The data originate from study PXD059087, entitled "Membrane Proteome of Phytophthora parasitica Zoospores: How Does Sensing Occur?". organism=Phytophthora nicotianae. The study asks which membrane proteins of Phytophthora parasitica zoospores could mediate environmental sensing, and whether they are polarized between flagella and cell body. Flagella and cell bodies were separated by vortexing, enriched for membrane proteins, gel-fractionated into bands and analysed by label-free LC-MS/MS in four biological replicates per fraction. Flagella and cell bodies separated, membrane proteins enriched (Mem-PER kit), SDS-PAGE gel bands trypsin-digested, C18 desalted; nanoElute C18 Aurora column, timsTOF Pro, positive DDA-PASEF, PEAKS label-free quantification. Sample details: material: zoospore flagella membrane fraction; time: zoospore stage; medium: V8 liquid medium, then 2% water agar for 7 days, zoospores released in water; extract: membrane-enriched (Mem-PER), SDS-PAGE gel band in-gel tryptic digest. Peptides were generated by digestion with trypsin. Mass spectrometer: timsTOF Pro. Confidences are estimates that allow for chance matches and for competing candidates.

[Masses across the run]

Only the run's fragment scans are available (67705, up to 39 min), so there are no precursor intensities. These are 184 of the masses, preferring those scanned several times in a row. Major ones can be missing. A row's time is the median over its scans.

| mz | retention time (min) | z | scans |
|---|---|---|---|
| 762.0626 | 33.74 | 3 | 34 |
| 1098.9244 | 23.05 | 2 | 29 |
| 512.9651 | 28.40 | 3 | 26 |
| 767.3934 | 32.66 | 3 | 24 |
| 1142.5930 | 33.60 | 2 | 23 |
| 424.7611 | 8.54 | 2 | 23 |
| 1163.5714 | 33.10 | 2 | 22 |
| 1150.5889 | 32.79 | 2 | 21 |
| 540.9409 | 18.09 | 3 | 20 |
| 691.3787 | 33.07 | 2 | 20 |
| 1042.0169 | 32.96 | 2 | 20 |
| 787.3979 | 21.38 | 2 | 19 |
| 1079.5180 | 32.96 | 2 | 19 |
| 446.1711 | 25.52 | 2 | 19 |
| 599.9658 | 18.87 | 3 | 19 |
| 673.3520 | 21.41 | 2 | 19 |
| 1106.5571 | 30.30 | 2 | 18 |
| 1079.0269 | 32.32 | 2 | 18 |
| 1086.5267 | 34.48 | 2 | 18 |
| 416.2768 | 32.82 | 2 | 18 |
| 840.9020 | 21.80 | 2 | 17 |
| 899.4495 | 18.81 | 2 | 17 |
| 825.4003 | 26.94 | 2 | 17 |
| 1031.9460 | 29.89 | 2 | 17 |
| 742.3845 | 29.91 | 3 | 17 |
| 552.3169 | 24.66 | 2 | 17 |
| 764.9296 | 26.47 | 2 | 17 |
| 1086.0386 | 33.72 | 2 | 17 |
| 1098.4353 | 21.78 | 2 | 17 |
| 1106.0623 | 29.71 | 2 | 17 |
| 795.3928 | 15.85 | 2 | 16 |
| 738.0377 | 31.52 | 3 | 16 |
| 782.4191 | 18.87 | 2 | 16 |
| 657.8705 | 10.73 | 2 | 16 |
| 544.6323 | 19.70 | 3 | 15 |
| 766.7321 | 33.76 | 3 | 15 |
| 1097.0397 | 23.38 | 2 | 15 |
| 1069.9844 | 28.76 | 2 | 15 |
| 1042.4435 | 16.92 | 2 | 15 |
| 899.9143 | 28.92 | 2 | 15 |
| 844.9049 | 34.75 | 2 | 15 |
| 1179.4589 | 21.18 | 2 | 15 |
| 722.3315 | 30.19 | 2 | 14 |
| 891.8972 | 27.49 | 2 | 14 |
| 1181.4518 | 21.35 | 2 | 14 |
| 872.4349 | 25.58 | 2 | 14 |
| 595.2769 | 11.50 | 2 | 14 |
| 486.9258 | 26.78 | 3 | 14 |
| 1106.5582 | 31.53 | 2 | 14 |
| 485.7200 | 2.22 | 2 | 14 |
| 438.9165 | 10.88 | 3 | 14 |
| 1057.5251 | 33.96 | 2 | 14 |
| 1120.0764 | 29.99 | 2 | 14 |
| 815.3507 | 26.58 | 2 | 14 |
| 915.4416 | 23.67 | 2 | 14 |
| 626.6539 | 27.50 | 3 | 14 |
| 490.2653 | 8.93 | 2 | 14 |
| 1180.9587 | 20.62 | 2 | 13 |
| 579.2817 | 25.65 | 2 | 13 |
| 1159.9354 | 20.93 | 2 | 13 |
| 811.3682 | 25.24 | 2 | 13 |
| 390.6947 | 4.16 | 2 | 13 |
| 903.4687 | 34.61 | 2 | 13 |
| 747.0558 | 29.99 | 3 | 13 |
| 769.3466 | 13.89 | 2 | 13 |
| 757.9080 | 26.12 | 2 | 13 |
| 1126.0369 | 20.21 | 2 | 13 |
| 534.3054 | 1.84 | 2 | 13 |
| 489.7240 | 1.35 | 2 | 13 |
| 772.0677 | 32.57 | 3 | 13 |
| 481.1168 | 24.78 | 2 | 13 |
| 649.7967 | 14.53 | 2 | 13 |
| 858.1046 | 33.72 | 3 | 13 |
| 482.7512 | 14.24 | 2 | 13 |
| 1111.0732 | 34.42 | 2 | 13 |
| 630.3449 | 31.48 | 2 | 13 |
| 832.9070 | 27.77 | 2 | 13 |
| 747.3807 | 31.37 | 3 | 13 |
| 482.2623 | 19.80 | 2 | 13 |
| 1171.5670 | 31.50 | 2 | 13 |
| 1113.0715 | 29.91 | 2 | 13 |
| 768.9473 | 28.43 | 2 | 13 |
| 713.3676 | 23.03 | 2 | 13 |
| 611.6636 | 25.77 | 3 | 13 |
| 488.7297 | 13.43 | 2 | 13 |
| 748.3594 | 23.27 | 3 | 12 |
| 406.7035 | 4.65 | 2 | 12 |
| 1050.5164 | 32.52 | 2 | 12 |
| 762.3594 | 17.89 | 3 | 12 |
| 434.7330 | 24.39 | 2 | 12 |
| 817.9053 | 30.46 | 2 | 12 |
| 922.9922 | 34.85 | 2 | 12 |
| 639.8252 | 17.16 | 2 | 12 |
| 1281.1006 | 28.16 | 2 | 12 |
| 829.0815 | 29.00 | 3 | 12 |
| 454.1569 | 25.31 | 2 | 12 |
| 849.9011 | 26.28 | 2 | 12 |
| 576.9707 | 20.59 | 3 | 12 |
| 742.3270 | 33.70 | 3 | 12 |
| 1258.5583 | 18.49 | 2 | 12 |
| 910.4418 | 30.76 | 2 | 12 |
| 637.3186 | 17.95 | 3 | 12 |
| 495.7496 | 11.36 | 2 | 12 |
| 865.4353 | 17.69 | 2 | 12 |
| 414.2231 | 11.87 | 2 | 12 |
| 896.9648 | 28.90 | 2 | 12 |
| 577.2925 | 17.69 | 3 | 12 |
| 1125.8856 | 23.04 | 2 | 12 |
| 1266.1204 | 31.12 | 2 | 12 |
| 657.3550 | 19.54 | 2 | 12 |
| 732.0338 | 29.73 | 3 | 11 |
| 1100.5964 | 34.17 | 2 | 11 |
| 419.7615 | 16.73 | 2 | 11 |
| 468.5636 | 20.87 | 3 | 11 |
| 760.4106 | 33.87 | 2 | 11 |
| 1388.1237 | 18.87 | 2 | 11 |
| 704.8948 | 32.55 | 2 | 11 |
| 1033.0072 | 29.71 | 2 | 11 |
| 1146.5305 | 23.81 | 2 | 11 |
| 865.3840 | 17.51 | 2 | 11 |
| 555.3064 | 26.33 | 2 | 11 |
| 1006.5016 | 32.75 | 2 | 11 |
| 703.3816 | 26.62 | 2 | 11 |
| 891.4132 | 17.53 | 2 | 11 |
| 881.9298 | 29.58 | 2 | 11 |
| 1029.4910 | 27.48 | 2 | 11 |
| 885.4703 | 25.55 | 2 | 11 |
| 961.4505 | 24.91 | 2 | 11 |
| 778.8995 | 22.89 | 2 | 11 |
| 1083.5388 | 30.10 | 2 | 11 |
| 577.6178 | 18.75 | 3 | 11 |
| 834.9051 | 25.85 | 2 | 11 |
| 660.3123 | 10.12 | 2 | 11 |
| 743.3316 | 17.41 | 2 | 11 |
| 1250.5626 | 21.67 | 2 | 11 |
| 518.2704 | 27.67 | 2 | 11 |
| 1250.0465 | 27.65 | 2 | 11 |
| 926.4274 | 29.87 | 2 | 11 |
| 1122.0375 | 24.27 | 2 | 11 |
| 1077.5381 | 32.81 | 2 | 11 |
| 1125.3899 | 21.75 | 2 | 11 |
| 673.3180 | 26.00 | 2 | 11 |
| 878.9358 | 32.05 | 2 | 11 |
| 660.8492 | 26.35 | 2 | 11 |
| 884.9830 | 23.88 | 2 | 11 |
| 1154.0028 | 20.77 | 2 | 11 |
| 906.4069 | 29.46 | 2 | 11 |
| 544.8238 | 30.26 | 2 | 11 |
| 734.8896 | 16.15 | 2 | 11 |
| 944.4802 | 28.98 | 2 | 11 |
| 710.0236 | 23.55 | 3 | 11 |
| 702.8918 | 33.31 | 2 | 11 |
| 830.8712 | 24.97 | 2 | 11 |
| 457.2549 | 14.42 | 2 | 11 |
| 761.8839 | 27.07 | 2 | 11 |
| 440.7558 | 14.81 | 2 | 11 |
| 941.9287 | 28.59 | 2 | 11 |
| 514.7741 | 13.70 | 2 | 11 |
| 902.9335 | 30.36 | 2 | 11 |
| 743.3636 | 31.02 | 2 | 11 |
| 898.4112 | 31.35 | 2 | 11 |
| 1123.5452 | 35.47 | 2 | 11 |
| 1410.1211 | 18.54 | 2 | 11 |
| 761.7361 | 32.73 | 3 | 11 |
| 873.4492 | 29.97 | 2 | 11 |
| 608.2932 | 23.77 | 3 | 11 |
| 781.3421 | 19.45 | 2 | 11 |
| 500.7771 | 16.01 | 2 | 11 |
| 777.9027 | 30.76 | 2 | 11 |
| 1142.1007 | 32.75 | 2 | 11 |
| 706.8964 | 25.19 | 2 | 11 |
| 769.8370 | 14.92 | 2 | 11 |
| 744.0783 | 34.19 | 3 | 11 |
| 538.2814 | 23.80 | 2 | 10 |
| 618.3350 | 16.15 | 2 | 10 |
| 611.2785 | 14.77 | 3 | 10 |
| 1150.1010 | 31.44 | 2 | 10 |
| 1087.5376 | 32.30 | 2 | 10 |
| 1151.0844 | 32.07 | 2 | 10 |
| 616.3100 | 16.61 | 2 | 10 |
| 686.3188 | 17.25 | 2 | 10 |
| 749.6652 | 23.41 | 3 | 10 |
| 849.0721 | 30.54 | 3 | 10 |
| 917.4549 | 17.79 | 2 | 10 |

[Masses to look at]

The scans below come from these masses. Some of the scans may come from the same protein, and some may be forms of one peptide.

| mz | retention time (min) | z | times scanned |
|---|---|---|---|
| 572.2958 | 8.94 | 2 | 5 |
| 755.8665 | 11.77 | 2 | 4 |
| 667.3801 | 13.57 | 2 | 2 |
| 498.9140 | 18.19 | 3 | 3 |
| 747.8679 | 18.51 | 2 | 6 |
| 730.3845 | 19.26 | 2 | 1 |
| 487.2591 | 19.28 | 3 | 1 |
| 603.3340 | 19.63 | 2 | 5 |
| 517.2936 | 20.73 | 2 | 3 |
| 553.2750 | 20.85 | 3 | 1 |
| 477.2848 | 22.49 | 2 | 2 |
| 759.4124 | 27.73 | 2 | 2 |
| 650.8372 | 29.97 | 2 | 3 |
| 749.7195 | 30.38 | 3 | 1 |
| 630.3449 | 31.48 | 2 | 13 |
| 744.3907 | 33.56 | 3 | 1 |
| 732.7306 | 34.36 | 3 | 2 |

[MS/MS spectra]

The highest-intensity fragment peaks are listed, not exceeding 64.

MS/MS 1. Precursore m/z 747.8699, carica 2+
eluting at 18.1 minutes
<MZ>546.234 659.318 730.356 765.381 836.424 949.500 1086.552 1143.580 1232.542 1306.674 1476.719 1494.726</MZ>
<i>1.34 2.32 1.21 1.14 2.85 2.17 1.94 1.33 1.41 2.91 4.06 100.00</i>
Marked peaks: 546.234 b5; 659.318 b6; 730.356 b7; 765.381 y7; 836.424 y8; 949.500 y9; 1086.552 y10; 1143.580 y11; 1494.726 parent
Rank 1: STYGHIATMAESVK
Reliability: probable
Source protein: Flavoprotein YCP4 (AM587_10016626, A0A0W8D2L9)

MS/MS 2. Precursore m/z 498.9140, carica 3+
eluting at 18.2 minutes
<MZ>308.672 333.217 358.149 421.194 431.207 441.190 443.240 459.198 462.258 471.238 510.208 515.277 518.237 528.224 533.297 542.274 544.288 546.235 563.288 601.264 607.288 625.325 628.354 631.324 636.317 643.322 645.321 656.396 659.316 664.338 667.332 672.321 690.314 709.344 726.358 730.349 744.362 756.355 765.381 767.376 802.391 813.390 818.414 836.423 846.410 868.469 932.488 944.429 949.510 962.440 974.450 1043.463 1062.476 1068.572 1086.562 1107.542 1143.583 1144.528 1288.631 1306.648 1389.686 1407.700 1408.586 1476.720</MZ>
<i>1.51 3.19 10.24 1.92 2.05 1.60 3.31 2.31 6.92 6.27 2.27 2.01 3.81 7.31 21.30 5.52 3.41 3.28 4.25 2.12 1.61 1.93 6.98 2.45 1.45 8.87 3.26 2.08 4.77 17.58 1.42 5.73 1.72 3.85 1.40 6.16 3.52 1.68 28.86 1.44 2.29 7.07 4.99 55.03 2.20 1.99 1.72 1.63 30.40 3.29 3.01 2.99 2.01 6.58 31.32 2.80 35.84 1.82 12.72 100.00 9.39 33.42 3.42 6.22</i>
The same neutral mass as scan 1, at another charge and at about the same time. The peaks in common include scan 1's b5, b6, b7, y7, y8, y9, y10 and y11.
Marked peaks: 333.217 y3; 459.198 internal-TYGH; 462.258 y4; 471.238 internal-YGHI; 515.277 y5-H2O; 518.237 a5; 528.224 b5-H2O; 533.297 y5; 546.235 b5; 563.288 y11-H2O²⁺; 631.324 a6; 645.321 y12-NH3²⁺; 659.316 b6; 664.338 y6; 730.349 b7; 765.381 y7; 813.390 b8-H2O; 818.414 y8-H2O; 836.423 y8; 932.488 y9-NH3; 944.429 b9-H2O; 949.510 y9; 962.440 b9; 1086.562 y10; 1143.583 y11; 1144.528 b11-H2O; 1288.631 y12-H2O; 1306.648 y12; 1389.686 y13-H2O; 1407.700 y13
Rank 1: STYGHIATMAESVK
Reliability: confident
Source protein: Flavoprotein YCP4 (AM587_10016626, A0A0W8D2L9)

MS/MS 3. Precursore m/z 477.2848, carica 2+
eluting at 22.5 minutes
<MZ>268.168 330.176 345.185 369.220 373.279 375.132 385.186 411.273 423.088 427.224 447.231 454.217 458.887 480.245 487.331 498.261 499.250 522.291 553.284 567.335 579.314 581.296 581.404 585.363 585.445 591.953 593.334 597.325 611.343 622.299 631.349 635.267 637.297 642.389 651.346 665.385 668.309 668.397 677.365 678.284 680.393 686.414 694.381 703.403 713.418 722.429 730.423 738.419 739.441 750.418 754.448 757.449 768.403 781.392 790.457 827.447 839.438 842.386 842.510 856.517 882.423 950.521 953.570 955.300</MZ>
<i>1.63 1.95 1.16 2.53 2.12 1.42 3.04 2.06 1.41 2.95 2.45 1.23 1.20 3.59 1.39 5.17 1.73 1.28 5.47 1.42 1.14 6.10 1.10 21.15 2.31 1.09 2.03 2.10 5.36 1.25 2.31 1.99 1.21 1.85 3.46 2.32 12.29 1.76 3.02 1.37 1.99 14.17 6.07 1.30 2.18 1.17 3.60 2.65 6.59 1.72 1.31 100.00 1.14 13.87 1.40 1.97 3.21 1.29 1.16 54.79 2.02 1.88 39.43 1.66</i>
Marked peaks: 268.168 b3; 369.220 b4; 373.279 y3; 427.224 internal-TPDI; 581.296 b6; 585.363 y5; 668.397 y6-H2O; 686.414 y6; 694.381 b7; 739.441 y7-H2O; 757.449 y7; 856.517 y8; 953.570 parent
Rank 1: PVATPDILK
Reliability: confident
Source protein: Flavoprotein YCP4 (AM587_10016626, A0A0W8D2L9)

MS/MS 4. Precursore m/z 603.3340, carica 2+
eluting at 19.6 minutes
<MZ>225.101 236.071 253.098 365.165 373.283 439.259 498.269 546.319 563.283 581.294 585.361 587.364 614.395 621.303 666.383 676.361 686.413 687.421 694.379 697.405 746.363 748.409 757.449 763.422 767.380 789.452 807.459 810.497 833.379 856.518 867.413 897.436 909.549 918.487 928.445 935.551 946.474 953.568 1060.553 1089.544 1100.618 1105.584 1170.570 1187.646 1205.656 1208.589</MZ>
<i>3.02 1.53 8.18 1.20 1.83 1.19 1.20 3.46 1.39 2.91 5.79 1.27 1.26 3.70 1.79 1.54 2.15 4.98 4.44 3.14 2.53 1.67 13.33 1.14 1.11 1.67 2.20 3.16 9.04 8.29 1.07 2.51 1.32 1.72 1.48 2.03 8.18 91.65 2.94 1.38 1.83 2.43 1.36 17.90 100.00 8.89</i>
Compared with scan 3, this peptide measures about 252.10 Da heavier. Recurring here: scan 3's y3, y5, y6, y7 and y8. Shifted by that mass: scan 3's b4 to 621.303 (b6 here), b6 to 833.379 (b8 here), b7 to 946.474 (b9 here).
Marked peaks: 225.101 a2; 253.098 b2; 373.283 y3; 439.259 internal-PDIL; 581.294 internal-PVATPD; 585.361 y5; 621.303 b6; 686.413 y6; 757.449 y7; 833.379 b8; 856.518 y8; 928.445 b9-H2O; 935.551 y9-H2O; 946.474 b9; 953.568 y9; 1205.656 parent
Rank 1: DHPVATPDILK
Reliability: confident
Source protein: Flavoprotein YCP4 (AM587_10016626, A0A0W8D2L9)

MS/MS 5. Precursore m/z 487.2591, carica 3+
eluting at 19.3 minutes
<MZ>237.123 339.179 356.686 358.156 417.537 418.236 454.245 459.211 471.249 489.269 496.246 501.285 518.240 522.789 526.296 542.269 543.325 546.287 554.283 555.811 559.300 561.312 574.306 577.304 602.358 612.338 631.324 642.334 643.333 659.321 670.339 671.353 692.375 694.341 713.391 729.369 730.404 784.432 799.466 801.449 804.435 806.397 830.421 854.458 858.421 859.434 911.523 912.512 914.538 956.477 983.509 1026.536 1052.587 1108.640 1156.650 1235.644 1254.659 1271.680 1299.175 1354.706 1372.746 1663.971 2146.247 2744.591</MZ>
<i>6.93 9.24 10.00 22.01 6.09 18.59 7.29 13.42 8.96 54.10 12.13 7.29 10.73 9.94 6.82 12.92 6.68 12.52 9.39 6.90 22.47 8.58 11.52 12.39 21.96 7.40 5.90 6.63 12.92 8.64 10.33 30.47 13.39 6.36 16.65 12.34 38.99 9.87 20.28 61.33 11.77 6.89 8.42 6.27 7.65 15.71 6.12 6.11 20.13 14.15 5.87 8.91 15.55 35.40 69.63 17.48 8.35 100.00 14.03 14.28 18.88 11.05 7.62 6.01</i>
Marked peaks: 358.156 internal-YGH; 418.236 y4; 471.249 y5-H2O; 489.269 y5; 526.296 y10²⁺; 546.287 y11-NH3²⁺; 602.358 y6; 631.324 a6; 659.321 b6; 713.391 y7-NH3; 730.404 y7; 784.432 y8-NH3; 801.449 y8; 830.421 a8; 858.421 b8; 914.538 y9; 1108.640 y11; 1254.659 y12-NH3; 1271.680 y12; 1354.706 y13-H2O; 1372.746 y13
Rank 1: STYGHIAQLAEAAK
Reliability: confident
Source protein: a variant or close relative of Flavoprotein YCP4 (AM587_10016626, A0A0W8D2L9)

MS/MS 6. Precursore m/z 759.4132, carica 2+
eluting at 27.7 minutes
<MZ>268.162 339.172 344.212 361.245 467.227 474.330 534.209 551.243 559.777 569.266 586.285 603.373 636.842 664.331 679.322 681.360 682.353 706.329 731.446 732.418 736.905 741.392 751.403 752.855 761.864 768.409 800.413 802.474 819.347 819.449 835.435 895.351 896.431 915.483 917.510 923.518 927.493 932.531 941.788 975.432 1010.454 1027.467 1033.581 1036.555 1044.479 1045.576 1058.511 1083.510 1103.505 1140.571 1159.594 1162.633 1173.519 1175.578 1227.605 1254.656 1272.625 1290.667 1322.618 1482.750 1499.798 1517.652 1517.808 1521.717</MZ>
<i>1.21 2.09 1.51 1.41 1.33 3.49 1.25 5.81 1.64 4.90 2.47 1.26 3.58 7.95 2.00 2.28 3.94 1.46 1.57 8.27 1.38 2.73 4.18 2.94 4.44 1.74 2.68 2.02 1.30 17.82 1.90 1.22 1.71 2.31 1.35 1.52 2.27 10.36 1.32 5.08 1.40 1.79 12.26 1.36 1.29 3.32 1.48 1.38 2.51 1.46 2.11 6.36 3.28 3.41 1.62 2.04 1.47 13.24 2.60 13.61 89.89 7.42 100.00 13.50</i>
Marked peaks: 339.172 b3-NH3; 361.245 y3; 467.227 b4-H2O; 474.330 y4; 586.285 b5; 603.373 y5; 636.842 y11-H2O²⁺; 681.360 b6-H2O; 732.418 y6; 819.449 y7; 932.531 y8; 1027.467 b9-NH3; 1033.581 y9; 1044.479 b9; 1162.633 y10; 1517.808 parent
Rank 1: QVQETLSEEILTK
Reliability: confident
Source protein: Flavoprotein YCP4 (AM587_10016626, A0A0W8D2L9)

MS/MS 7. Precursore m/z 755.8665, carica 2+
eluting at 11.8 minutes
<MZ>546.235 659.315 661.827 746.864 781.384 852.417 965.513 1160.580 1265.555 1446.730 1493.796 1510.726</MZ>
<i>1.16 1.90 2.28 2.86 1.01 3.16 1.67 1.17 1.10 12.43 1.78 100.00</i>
Against scan 1, the neutral mass is about 15.99 Da heavier. Recurring here: that scan's b5 and b6. Shifted by that mass: that scan's y7 to 781.384, y8 to 852.417, y9 to 965.513.
Marked peaks: 546.235 b5; 659.315 b6; 661.827 y12²⁺; 746.864 parent-H2O²⁺; 781.384 y7; 852.417 y8; 965.513 y9; 1265.555 b12; 1510.726 parent
Rank 1: STYGHIATM(ox)AESVK
Reliability: probable
Source protein: Flavoprotein YCP4 (AM587_10016626, A0A0W8D2L9)

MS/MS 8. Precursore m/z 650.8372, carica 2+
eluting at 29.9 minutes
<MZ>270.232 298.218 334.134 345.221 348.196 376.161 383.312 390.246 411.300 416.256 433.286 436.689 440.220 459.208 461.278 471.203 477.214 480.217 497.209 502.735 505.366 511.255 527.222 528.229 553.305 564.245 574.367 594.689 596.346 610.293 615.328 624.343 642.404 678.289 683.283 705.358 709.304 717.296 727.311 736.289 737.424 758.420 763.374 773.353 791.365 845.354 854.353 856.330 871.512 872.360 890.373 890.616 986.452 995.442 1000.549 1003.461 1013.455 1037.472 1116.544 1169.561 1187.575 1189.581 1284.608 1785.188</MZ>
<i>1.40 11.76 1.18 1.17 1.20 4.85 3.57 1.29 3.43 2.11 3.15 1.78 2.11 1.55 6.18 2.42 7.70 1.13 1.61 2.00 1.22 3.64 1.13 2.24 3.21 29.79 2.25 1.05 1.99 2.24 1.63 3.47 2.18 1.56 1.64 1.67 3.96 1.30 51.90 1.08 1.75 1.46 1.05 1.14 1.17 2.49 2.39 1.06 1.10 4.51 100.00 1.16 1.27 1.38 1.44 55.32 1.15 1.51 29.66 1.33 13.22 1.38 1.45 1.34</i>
Marked peaks: 298.218 b3; 376.161 y3; 411.300 b4; 436.689 y7-H2O²⁺; 440.220 internal-IYY; 459.208 y4-H2O; 461.278 internal-AIIY; 477.214 y4; 553.305 internal-IIYY; 564.245 y5; 574.367 b5; 709.304 y6-H2O; 727.311 y6; 737.424 b6; 872.360 y7-H2O; 890.373 y7; 1003.461 y8; 1116.544 y9; 1169.561 y10-H2O; 1187.575 y10
Rank 1: IAIIYYSTYGH
Reliability: confident
Source protein: Flavoprotein YCP4 (AM587_10016626, A0A0W8D2L9)

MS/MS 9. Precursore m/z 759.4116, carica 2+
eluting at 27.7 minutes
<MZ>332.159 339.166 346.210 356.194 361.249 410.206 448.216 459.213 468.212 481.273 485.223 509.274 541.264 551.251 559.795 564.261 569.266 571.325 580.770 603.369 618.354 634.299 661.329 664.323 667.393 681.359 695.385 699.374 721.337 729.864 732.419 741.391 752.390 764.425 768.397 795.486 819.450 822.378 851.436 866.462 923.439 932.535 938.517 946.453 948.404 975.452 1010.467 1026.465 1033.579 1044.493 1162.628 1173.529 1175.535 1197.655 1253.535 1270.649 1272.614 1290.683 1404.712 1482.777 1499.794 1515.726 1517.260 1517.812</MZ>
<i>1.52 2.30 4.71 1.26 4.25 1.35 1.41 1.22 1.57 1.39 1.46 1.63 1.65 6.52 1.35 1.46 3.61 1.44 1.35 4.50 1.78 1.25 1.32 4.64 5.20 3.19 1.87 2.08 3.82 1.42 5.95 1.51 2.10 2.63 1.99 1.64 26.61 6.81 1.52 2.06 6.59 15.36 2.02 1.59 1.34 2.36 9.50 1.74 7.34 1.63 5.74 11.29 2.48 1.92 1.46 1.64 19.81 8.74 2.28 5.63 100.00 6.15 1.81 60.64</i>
The same precursor as scan 6 and at about the same time. Shared peaks include that scan's b9, y3, y5, y6, y7, y8, y9 and y10.
Marked peaks: 339.166 b3-NH3; 356.194 b3; 361.249 y3; 459.213 internal-LSEE; 468.212 b4-NH3; 569.266 b5-NH3; 603.369 y5; 681.359 b6-H2O; 695.385 y12²⁺; 699.374 b6; 732.419 y6; 768.397 b7-H2O; 819.450 y7; 932.535 y8; 1026.465 b9-H2O; 1033.579 y9; 1044.493 b9; 1162.628 y10; 1270.649 b11; 1290.683 y11; 1517.812 parent
Rank 1: QVQETLSEEILTK
Reliability: confident
Source protein: Flavoprotein YCP4 (AM587_10016626, A0A0W8D2L9)

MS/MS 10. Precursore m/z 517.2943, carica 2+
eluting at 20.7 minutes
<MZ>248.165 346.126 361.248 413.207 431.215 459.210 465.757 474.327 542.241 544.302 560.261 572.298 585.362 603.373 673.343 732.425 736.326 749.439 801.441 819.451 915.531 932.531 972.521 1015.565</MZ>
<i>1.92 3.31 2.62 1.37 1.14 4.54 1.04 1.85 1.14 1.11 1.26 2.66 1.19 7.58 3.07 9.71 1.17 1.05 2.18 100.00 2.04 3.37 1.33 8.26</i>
Relative to scan 9, this peptide measures about 484.23 Da lighter. Shared peaks include scan 9's y3, y5, y6, y7 and y8. Moved by the same mass: that scan's b9 to 560.261 (b5 here).
Marked peaks: 248.165 y2; 346.126 internal-SEE; 361.248 y3; 413.207 b4-H2O; 431.215 b4; 459.210 internal-LSEE; 474.327 y4; 542.241 b5-H2O; 560.261 b5; 585.362 y5-H2O; 603.373 y5; 673.343 b6; 732.425 y6; 801.441 y7-H2O; 819.451 y7; 932.531 y8
Rank 1: TLSEEILTK
Reliability: confident
Source protein: Flavoprotein YCP4 (AM587_10016626, A0A0W8D2L9)

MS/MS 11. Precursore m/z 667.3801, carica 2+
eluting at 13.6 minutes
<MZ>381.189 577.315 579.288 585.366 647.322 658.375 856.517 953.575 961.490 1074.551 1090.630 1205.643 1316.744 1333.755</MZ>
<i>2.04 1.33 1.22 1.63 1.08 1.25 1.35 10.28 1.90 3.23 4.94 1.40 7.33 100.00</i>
Relative to scan 4, this peptide measures about 128.09 Da heavier. Shared peaks include that scan's y5, y8 and y9. Shifted by that mass: that scan's b2 to 381.189 (b3 here), b8 to 961.490 (b9 here), b9 to 1074.551 (b10 here).
Marked peaks: 381.189 b3; 577.315 b5; 585.366 y5; 658.375 parent-H2O²⁺; 856.517 y8; 953.575 y9; 961.490 b9; 1074.551 b10; 1090.630 y10; 1205.643 y11; 1333.755 parent
Rank 1: KDHPVATPDILK
Reliability: confident
Source protein: Flavoprotein YCP4 (AM587_10016626, A0A0W8D2L9)

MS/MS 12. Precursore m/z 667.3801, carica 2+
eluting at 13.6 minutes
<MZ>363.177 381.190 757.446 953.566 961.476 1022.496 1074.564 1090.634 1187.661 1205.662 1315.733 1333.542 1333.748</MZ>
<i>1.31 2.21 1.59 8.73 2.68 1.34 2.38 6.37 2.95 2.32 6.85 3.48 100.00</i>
Same precursor as scan 11 and at about the same time. Recurring here: that scan's b3, b9, b10, y9, y10 and y11.
Marked peaks: 363.177 b3-H2O; 381.190 b3; 757.446 y7; 953.566 y9; 961.476 b9; 1074.564 b10; 1090.634 y10; 1187.661 b11; 1205.662 y11; 1333.748 parent
Rank 1: KDHPVATPDILK
Reliability: confident
Source protein: Flavoprotein YCP4 (AM587_10016626, A0A0W8D2L9)

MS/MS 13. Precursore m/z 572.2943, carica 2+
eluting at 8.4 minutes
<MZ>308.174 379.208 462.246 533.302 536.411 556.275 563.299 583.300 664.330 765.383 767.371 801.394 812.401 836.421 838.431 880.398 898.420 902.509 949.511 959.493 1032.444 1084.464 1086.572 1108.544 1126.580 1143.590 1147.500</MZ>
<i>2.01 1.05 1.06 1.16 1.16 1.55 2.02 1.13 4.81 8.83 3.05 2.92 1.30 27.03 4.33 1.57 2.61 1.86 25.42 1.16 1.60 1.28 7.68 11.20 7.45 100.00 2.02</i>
Compared with scan 2, the neutral mass is about 351.15 Da lighter. The peaks in common include scan 2's y5, y6, y7, y8, y9 and y10. Moved by the same mass: scan 2's b6 to 308.174 (b3 here), b7 to 379.208 (b4 here).
Marked peaks: 308.174 b3; 379.208 b4; 462.246 b5-H2O; 533.302 y5; 563.299 parent-H2O²⁺; 664.330 y6; 765.383 y7; 836.421 y8; 880.398 b9-H2O; 898.420 b9; 949.511 y9; 1086.572 y10; 1143.590 parent
Rank 1: GHIATMAESVK
Reliability: confident
Source protein: Flavoprotein YCP4 (AM587_10016626, A0A0W8D2L9)

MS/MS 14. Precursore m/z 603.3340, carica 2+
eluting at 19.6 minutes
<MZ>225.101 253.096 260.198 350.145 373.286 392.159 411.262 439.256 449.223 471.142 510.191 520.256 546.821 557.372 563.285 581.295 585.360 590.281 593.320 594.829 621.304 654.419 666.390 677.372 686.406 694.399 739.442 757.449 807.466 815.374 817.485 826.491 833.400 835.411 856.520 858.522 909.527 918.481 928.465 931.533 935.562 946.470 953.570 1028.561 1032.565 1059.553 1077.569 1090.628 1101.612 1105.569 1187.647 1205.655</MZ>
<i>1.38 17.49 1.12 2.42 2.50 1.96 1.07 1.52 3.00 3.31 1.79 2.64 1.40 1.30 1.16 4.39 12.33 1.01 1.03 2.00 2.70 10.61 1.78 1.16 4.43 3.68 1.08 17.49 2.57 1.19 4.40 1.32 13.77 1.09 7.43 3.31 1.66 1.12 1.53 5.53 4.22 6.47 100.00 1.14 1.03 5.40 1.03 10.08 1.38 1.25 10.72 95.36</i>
Same precursor as scan 4 and at about the same time. The peaks in common include scan 4's b6, b9, y3, y5, y6, y7, y8 and y9.
Marked peaks: 225.101 a2; 253.096 b2; 260.198 y2; 350.145 b3; 373.286 y3; 439.256 internal-PDIL; 449.223 b4; 520.256 b5; 581.295 internal-PVATPD; 585.360 y5; 594.829 parent-NH3²⁺; 621.304 b6; 686.406 y6; 739.442 y7-H2O; 757.449 y7; 815.374 b8-H2O; 833.400 b8; 856.520 y8; 928.465 b9-H2O; 935.562 y9-H2O; 946.470 b9; 953.570 y9; 1059.553 b10; 1090.628 y10; 1205.655 parent
Rank 1: DHPVATPDILK
Reliability: confident
Source protein: Flavoprotein YCP4 (AM587_10016626, A0A0W8D2L9)

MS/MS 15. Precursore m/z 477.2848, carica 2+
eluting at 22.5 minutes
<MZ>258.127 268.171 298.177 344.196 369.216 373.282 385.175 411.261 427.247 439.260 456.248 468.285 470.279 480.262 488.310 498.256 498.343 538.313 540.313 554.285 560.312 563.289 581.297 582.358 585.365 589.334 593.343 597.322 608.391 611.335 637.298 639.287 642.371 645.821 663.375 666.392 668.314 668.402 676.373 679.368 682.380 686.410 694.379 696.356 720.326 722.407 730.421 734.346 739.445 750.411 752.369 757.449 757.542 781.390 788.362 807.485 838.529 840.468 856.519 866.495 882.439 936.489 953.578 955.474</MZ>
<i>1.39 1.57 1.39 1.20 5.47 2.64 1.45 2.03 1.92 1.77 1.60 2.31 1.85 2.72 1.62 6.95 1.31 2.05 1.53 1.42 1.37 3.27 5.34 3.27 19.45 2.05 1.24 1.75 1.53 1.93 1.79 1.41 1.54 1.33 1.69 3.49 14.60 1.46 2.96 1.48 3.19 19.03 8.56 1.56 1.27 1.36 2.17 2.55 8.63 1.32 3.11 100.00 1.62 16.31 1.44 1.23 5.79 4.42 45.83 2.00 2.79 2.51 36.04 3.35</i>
Same precursor as scan 3 and at about the same time. The peaks in common include scan 3's b4, b6, b7, y3, y5, y6, y7 and y8.
Marked peaks: 369.216 b4; 373.282 y3; 385.175 internal-ATPD; 439.260 internal-PDIL; 468.285 parent-H2O²⁺; 488.310 y4; 563.289 b6-H2O; 581.297 b6; 585.365 y5; 668.402 y6-H2O; 676.373 b7-H2O; 686.410 y6; 694.379 b7; 739.445 y7-H2O; 757.449 y7; 856.519 y8
Rank 1: PVATPDILK
Reliability: confident
Source protein: Flavoprotein YCP4 (AM587_10016626, A0A0W8D2L9)

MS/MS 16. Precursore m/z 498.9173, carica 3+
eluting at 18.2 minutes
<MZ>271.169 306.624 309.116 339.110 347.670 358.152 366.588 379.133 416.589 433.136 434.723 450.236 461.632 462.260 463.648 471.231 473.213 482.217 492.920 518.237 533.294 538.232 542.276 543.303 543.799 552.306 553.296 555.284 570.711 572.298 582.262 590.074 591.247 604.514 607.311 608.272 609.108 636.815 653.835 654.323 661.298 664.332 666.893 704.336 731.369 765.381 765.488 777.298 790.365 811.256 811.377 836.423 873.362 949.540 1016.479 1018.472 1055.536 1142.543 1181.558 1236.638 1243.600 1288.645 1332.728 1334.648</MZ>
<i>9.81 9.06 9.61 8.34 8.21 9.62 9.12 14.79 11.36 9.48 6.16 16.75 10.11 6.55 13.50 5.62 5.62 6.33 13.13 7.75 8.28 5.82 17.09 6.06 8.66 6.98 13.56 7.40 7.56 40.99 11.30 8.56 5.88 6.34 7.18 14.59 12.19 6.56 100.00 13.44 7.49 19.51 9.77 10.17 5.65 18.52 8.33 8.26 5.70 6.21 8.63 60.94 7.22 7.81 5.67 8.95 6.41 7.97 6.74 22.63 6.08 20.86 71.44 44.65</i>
Same precursor as scan 2 and at about the same time. Shared peaks include scan 2's y4, y5, y6, y7 and y8.
Marked peaks: 358.152 internal-YGH; 462.260 y4; 492.920 parent-H2O³⁺; 533.294 y5; 572.298 y11²⁺; 653.835 y12²⁺; 664.332 y6; 765.381 y7; 836.423 y8; 1288.645 y12-H2O
Rank 1: STYGHIATMAESVK
Reliability: confident
Source protein: Flavoprotein YCP4 (AM587_10016626, A0A0W8D2L9)

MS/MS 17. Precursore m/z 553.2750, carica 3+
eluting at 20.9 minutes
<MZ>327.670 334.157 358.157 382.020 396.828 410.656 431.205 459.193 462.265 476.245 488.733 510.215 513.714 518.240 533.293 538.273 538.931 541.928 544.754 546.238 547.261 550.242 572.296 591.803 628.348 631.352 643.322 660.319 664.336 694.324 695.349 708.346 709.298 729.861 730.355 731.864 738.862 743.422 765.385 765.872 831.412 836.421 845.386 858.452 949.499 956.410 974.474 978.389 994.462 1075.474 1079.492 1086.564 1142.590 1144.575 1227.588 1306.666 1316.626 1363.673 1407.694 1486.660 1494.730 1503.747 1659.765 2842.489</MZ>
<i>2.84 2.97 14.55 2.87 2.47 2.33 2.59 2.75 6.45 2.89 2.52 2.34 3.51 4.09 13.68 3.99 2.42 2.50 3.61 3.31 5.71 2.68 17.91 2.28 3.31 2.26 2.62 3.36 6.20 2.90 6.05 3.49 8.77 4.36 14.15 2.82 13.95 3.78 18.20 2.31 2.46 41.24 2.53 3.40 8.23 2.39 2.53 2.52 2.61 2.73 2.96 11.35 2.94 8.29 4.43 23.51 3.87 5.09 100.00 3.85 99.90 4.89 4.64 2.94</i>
Relative to scan 16, the neutral mass is about 163.07 Da heavier. Shared peaks include scan 16's y4, y5, y6, y7, y8 and y11²⁺.
Marked peaks: 462.265 y4; 488.733 b9-H2O²⁺; 533.293 y5; 547.261 parent-H2O³⁺; 572.296 y11²⁺; 664.336 y6; 695.349 y13-H2O²⁺; 709.298 b6; 738.862 y14-H2O²⁺; 765.385 y7; 836.421 y8; 949.499 y9; 994.462 b9; 1086.564 y10; 1306.666 y12; 1407.694 y13; 1494.730 y14
Rank 1: YSTYGHIATMAESVK
Reliability: confident
Source protein: Flavoprotein YCP4 (AM587_10016626, A0A0W8D2L9)

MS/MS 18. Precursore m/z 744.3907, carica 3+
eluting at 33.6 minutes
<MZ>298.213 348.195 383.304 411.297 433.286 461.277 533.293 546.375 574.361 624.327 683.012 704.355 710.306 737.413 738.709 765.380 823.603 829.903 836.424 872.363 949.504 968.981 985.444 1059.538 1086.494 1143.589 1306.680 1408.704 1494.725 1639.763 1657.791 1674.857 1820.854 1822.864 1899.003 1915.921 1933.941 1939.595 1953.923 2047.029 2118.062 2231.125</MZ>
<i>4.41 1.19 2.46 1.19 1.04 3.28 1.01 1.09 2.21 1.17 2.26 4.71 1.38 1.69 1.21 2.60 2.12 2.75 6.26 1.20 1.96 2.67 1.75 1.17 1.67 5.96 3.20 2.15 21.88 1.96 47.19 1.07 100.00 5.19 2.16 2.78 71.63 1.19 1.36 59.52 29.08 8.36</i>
Relative to scan 17, the neutral mass is about 573.35 Da heavier. Recurring here: that scan's y5, y7, y8, y9 and y14.
Marked peaks: 298.213 b3; 383.304 a4; 411.297 b4; 461.277 internal-AIIY; 533.293 y5; 574.361 b5; 683.012 y18³⁺; 704.355 y13²⁺; 738.709 parent-NH3³⁺; 765.380 y7; 836.424 y8; 949.504 y9; 1059.538 y19²⁺; 1143.589 y11; 1494.725 y14; 1657.791 y15; 1820.854 y16; 1915.921 y17-H2O; 1933.941 y17; 2047.029 y18; 2118.062 y19
Rank 1: IAIIYYSTYGHIATMAESVK
Reliability: confident
Source protein: Flavoprotein YCP4 (AM587_10016626, A0A0W8D2L9)

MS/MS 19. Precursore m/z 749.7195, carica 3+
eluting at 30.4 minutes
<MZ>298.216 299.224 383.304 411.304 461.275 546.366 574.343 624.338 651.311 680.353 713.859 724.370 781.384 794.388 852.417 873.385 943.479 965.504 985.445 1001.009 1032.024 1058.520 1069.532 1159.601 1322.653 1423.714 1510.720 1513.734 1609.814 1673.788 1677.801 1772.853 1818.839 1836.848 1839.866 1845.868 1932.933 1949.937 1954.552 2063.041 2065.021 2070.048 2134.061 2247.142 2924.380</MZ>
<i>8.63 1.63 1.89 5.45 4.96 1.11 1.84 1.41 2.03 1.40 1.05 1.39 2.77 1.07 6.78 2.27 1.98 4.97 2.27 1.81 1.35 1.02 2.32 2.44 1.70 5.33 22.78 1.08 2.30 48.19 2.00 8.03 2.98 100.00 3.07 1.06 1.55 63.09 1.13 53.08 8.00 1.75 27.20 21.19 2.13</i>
Relative to scan 18, the neutral mass is about 15.99 Da heavier. Recurring here: that scan's b3 and b4. Shifted by that mass: scan 18's y7 to 781.384, y8 to 852.417, y9 to 965.504, y11 to 1159.601, y14 to 1510.720.
Marked peaks: 298.216 b3; 383.304 a4; 411.304 b4; 781.384 y7; 852.417 y8; 965.504 y9; 1032.024 y18²⁺; 1058.520 y19-H2O²⁺; 1159.601 y11; 1322.653 y12; 1423.714 y13; 1510.720 y14; 1673.788 y15; 1772.853 y16-CH4SO; 1818.839 y16-H2O; 1836.848 y16; 1932.933 y17-NH3; 1949.937 y17; 2063.041 y18; 2134.061 y19; 2247.142 parent
Rank 1: IAIIYYSTYGHIATM(ox)AESVK
Reliability: confident
Source protein: Flavoprotein YCP4 (AM587_10016626, A0A0W8D2L9)

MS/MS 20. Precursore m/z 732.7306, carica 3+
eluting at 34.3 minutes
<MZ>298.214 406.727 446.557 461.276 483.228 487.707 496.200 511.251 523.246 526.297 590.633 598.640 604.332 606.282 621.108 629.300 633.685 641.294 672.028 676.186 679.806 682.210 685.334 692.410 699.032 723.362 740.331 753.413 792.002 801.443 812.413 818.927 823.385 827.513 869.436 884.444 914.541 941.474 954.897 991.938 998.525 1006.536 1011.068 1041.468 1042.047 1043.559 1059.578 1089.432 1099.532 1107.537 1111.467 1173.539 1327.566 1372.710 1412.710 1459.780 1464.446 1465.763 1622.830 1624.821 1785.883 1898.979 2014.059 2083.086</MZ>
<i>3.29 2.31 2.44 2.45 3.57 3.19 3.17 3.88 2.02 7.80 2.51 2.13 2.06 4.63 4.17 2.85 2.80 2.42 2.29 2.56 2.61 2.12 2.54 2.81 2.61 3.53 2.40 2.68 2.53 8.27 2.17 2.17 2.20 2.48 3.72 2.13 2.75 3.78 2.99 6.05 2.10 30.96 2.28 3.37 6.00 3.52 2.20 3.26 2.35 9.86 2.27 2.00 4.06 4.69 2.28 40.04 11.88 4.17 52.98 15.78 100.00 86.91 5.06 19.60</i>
Against scan 5, the neutral mass is about 736.41 Da heavier. Recurring here: that scan's y8, y9 and y10²⁺.
Marked peaks: 298.214 b3; 461.276 internal-AIIY; 526.297 y10²⁺; 801.443 y8; 884.444 y16-H2O²⁺; 914.541 y9; 941.474 y17-NH3²⁺; 1006.536 y18²⁺; 1042.047 y19²⁺; 1372.710 y13; 1459.780 y14; 1622.830 y15; 1785.883 y16; 1898.979 y17; 2083.086 y19
Rank 1: IAIIYYSTYGHIAQLAEAAK
Reliability: confident
Source protein: a variant or close relative of Flavoprotein YCP4 (AM587_10016626, A0A0W8D2L9)

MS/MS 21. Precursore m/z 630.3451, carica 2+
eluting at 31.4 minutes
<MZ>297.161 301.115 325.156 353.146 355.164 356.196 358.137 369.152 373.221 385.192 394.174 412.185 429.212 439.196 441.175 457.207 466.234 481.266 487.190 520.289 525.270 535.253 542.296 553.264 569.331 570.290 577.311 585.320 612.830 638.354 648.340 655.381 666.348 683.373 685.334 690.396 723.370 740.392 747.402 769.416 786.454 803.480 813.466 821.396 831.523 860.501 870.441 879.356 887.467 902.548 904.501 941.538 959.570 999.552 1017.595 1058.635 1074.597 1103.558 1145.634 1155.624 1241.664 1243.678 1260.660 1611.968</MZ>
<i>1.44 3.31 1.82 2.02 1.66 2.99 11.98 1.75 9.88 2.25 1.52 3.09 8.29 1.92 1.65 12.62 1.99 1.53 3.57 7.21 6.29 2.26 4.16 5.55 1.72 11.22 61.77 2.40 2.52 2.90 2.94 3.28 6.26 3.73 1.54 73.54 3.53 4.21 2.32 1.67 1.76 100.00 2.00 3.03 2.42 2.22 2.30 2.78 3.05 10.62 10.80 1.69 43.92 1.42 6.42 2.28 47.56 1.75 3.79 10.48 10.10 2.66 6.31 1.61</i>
Marked peaks: 301.115 b3; 356.196 y3-NH3; 358.137 b4; 373.221 y3; 429.212 a5; 439.196 b5-H2O; 457.207 b5; 520.289 y4; 542.296 a6; 553.264 b6-NH3; 570.290 b6; 577.311 y5; 655.381 a7; 666.348 b7-NH3; 683.373 b7; 690.396 y6; 723.370 b8-NH3; 740.392 b8; 786.454 y7-NH3; 803.480 y7; 870.441 b9-NH3; 887.467 b9; 902.548 y8; 959.570 y9; 1074.597 y10; 1145.634 y11
Rank 1: NADGVLLGFPTR
Reliability: confident
Source protein: Flavoprotein YCP4 (AM587_10016626, A0A0W8D2L9)

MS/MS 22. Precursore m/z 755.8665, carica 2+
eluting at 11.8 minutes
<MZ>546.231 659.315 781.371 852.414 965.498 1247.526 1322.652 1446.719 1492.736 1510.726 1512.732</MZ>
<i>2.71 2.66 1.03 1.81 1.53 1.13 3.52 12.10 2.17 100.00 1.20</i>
The same precursor as scan 7 and at about the same time. Recurring here: that scan's b5, b6, y7, y8 and y9.
Marked peaks: 546.231 b5; 659.315 b6; 781.371 y7; 852.414 y8; 965.498 y9; 1247.526 b12-H2O; 1322.652 y12; 1510.726 parent
Rank 1: STYGHIATM(ox)AESVK
Reliability: probable
Source protein: Flavoprotein YCP4 (AM587_10016626, A0A0W8D2L9)

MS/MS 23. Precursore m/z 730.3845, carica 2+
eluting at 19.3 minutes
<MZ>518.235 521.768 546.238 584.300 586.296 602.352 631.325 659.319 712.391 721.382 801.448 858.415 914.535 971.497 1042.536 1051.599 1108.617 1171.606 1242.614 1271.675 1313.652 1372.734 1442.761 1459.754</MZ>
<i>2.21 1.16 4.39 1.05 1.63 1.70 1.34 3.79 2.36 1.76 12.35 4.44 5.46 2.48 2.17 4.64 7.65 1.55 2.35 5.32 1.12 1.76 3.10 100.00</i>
Same neutral mass as scan 5, at another charge and at about the same time. Recurring here: scan 5's b6, b8, y6, y8, y9, y11, y12 and y13.
Marked peaks: 518.235 a5; 521.768 b10²⁺; 546.238 b5; 586.296 b11²⁺; 602.352 y6; 631.325 a6; 659.319 b6; 712.391 y7-H2O; 721.382 parent-H2O²⁺; 801.448 y8; 858.415 b8; 914.535 y9; 971.497 b9; 1042.536 b10; 1051.599 y10; 1108.617 y11; 1242.614 b12; 1271.675 y12; 1313.652 b13; 1372.734 y13; 1459.754 parent
Rank 1: STYGHIAQLAEAAK
Reliability: confident
Source protein: a variant or close relative of Flavoprotein YCP4 (AM587_10016626, A0A0W8D2L9)

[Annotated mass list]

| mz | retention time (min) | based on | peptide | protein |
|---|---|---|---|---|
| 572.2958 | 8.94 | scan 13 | GHIATMAESVK | Flavoprotein YCP4 (A0A0W8D2L9) |
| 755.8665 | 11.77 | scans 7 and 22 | STYGHIATM(ox)AESVK | Flavoprotein YCP4 (A0A0W8D2L9) |
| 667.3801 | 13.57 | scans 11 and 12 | KDHPVATPDILK | Flavoprotein YCP4 (A0A0W8D2L9) |
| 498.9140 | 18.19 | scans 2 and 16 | STYGHIATMAESVK | Flavoprotein YCP4 (A0A0W8D2L9) |
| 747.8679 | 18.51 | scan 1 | STYGHIATMAESVK | Flavoprotein YCP4 (A0A0W8D2L9) |
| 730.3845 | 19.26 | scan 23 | STYGHIAQLAEAAK | a variant or close relative of Flavoprotein YCP4 (A0A0W8D2L9) |
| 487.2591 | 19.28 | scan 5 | STYGHIAQLAEAAK | a variant or close relative of Flavoprotein YCP4 (A0A0W8D2L9) |
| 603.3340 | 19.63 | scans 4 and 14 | DHPVATPDILK | Flavoprotein YCP4 (A0A0W8D2L9) |
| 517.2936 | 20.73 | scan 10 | TLSEEILTK | Flavoprotein YCP4 (A0A0W8D2L9) |
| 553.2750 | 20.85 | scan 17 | YSTYGHIATMAESVK | Flavoprotein YCP4 (A0A0W8D2L9) |
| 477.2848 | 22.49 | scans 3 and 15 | PVATPDILK | Flavoprotein YCP4 (A0A0W8D2L9) |
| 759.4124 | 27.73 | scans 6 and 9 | QVQETLSEEILTK | Flavoprotein YCP4 (A0A0W8D2L9) |
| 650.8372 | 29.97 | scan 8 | IAIIYYSTYGH | Flavoprotein YCP4 (A0A0W8D2L9) |
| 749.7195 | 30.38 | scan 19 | IAIIYYSTYGHIATM(ox)AESVK | Flavoprotein YCP4 (A0A0W8D2L9) |
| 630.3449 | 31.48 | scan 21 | NADGVLLGFPTR | Flavoprotein YCP4 (A0A0W8D2L9) |
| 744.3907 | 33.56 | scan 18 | IAIIYYSTYGHIATMAESVK | Flavoprotein YCP4 (A0A0W8D2L9) |
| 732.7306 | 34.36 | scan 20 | IAIIYYSTYGHIAQLAEAAK | a variant or close relative of Flavoprotein YCP4 (A0A0W8D2L9) |

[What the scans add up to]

- Scans 1, 2, 3, 4, 5, 6, 7, 8, 9, 10, 11, 12, 13, 14, 15, 16, 17, 18, 19, 20, 21, 22 and 23: 13 peptides of Flavoprotein YCP4 (AM587_10016626, A0A0W8D2L9) or of its close relatives.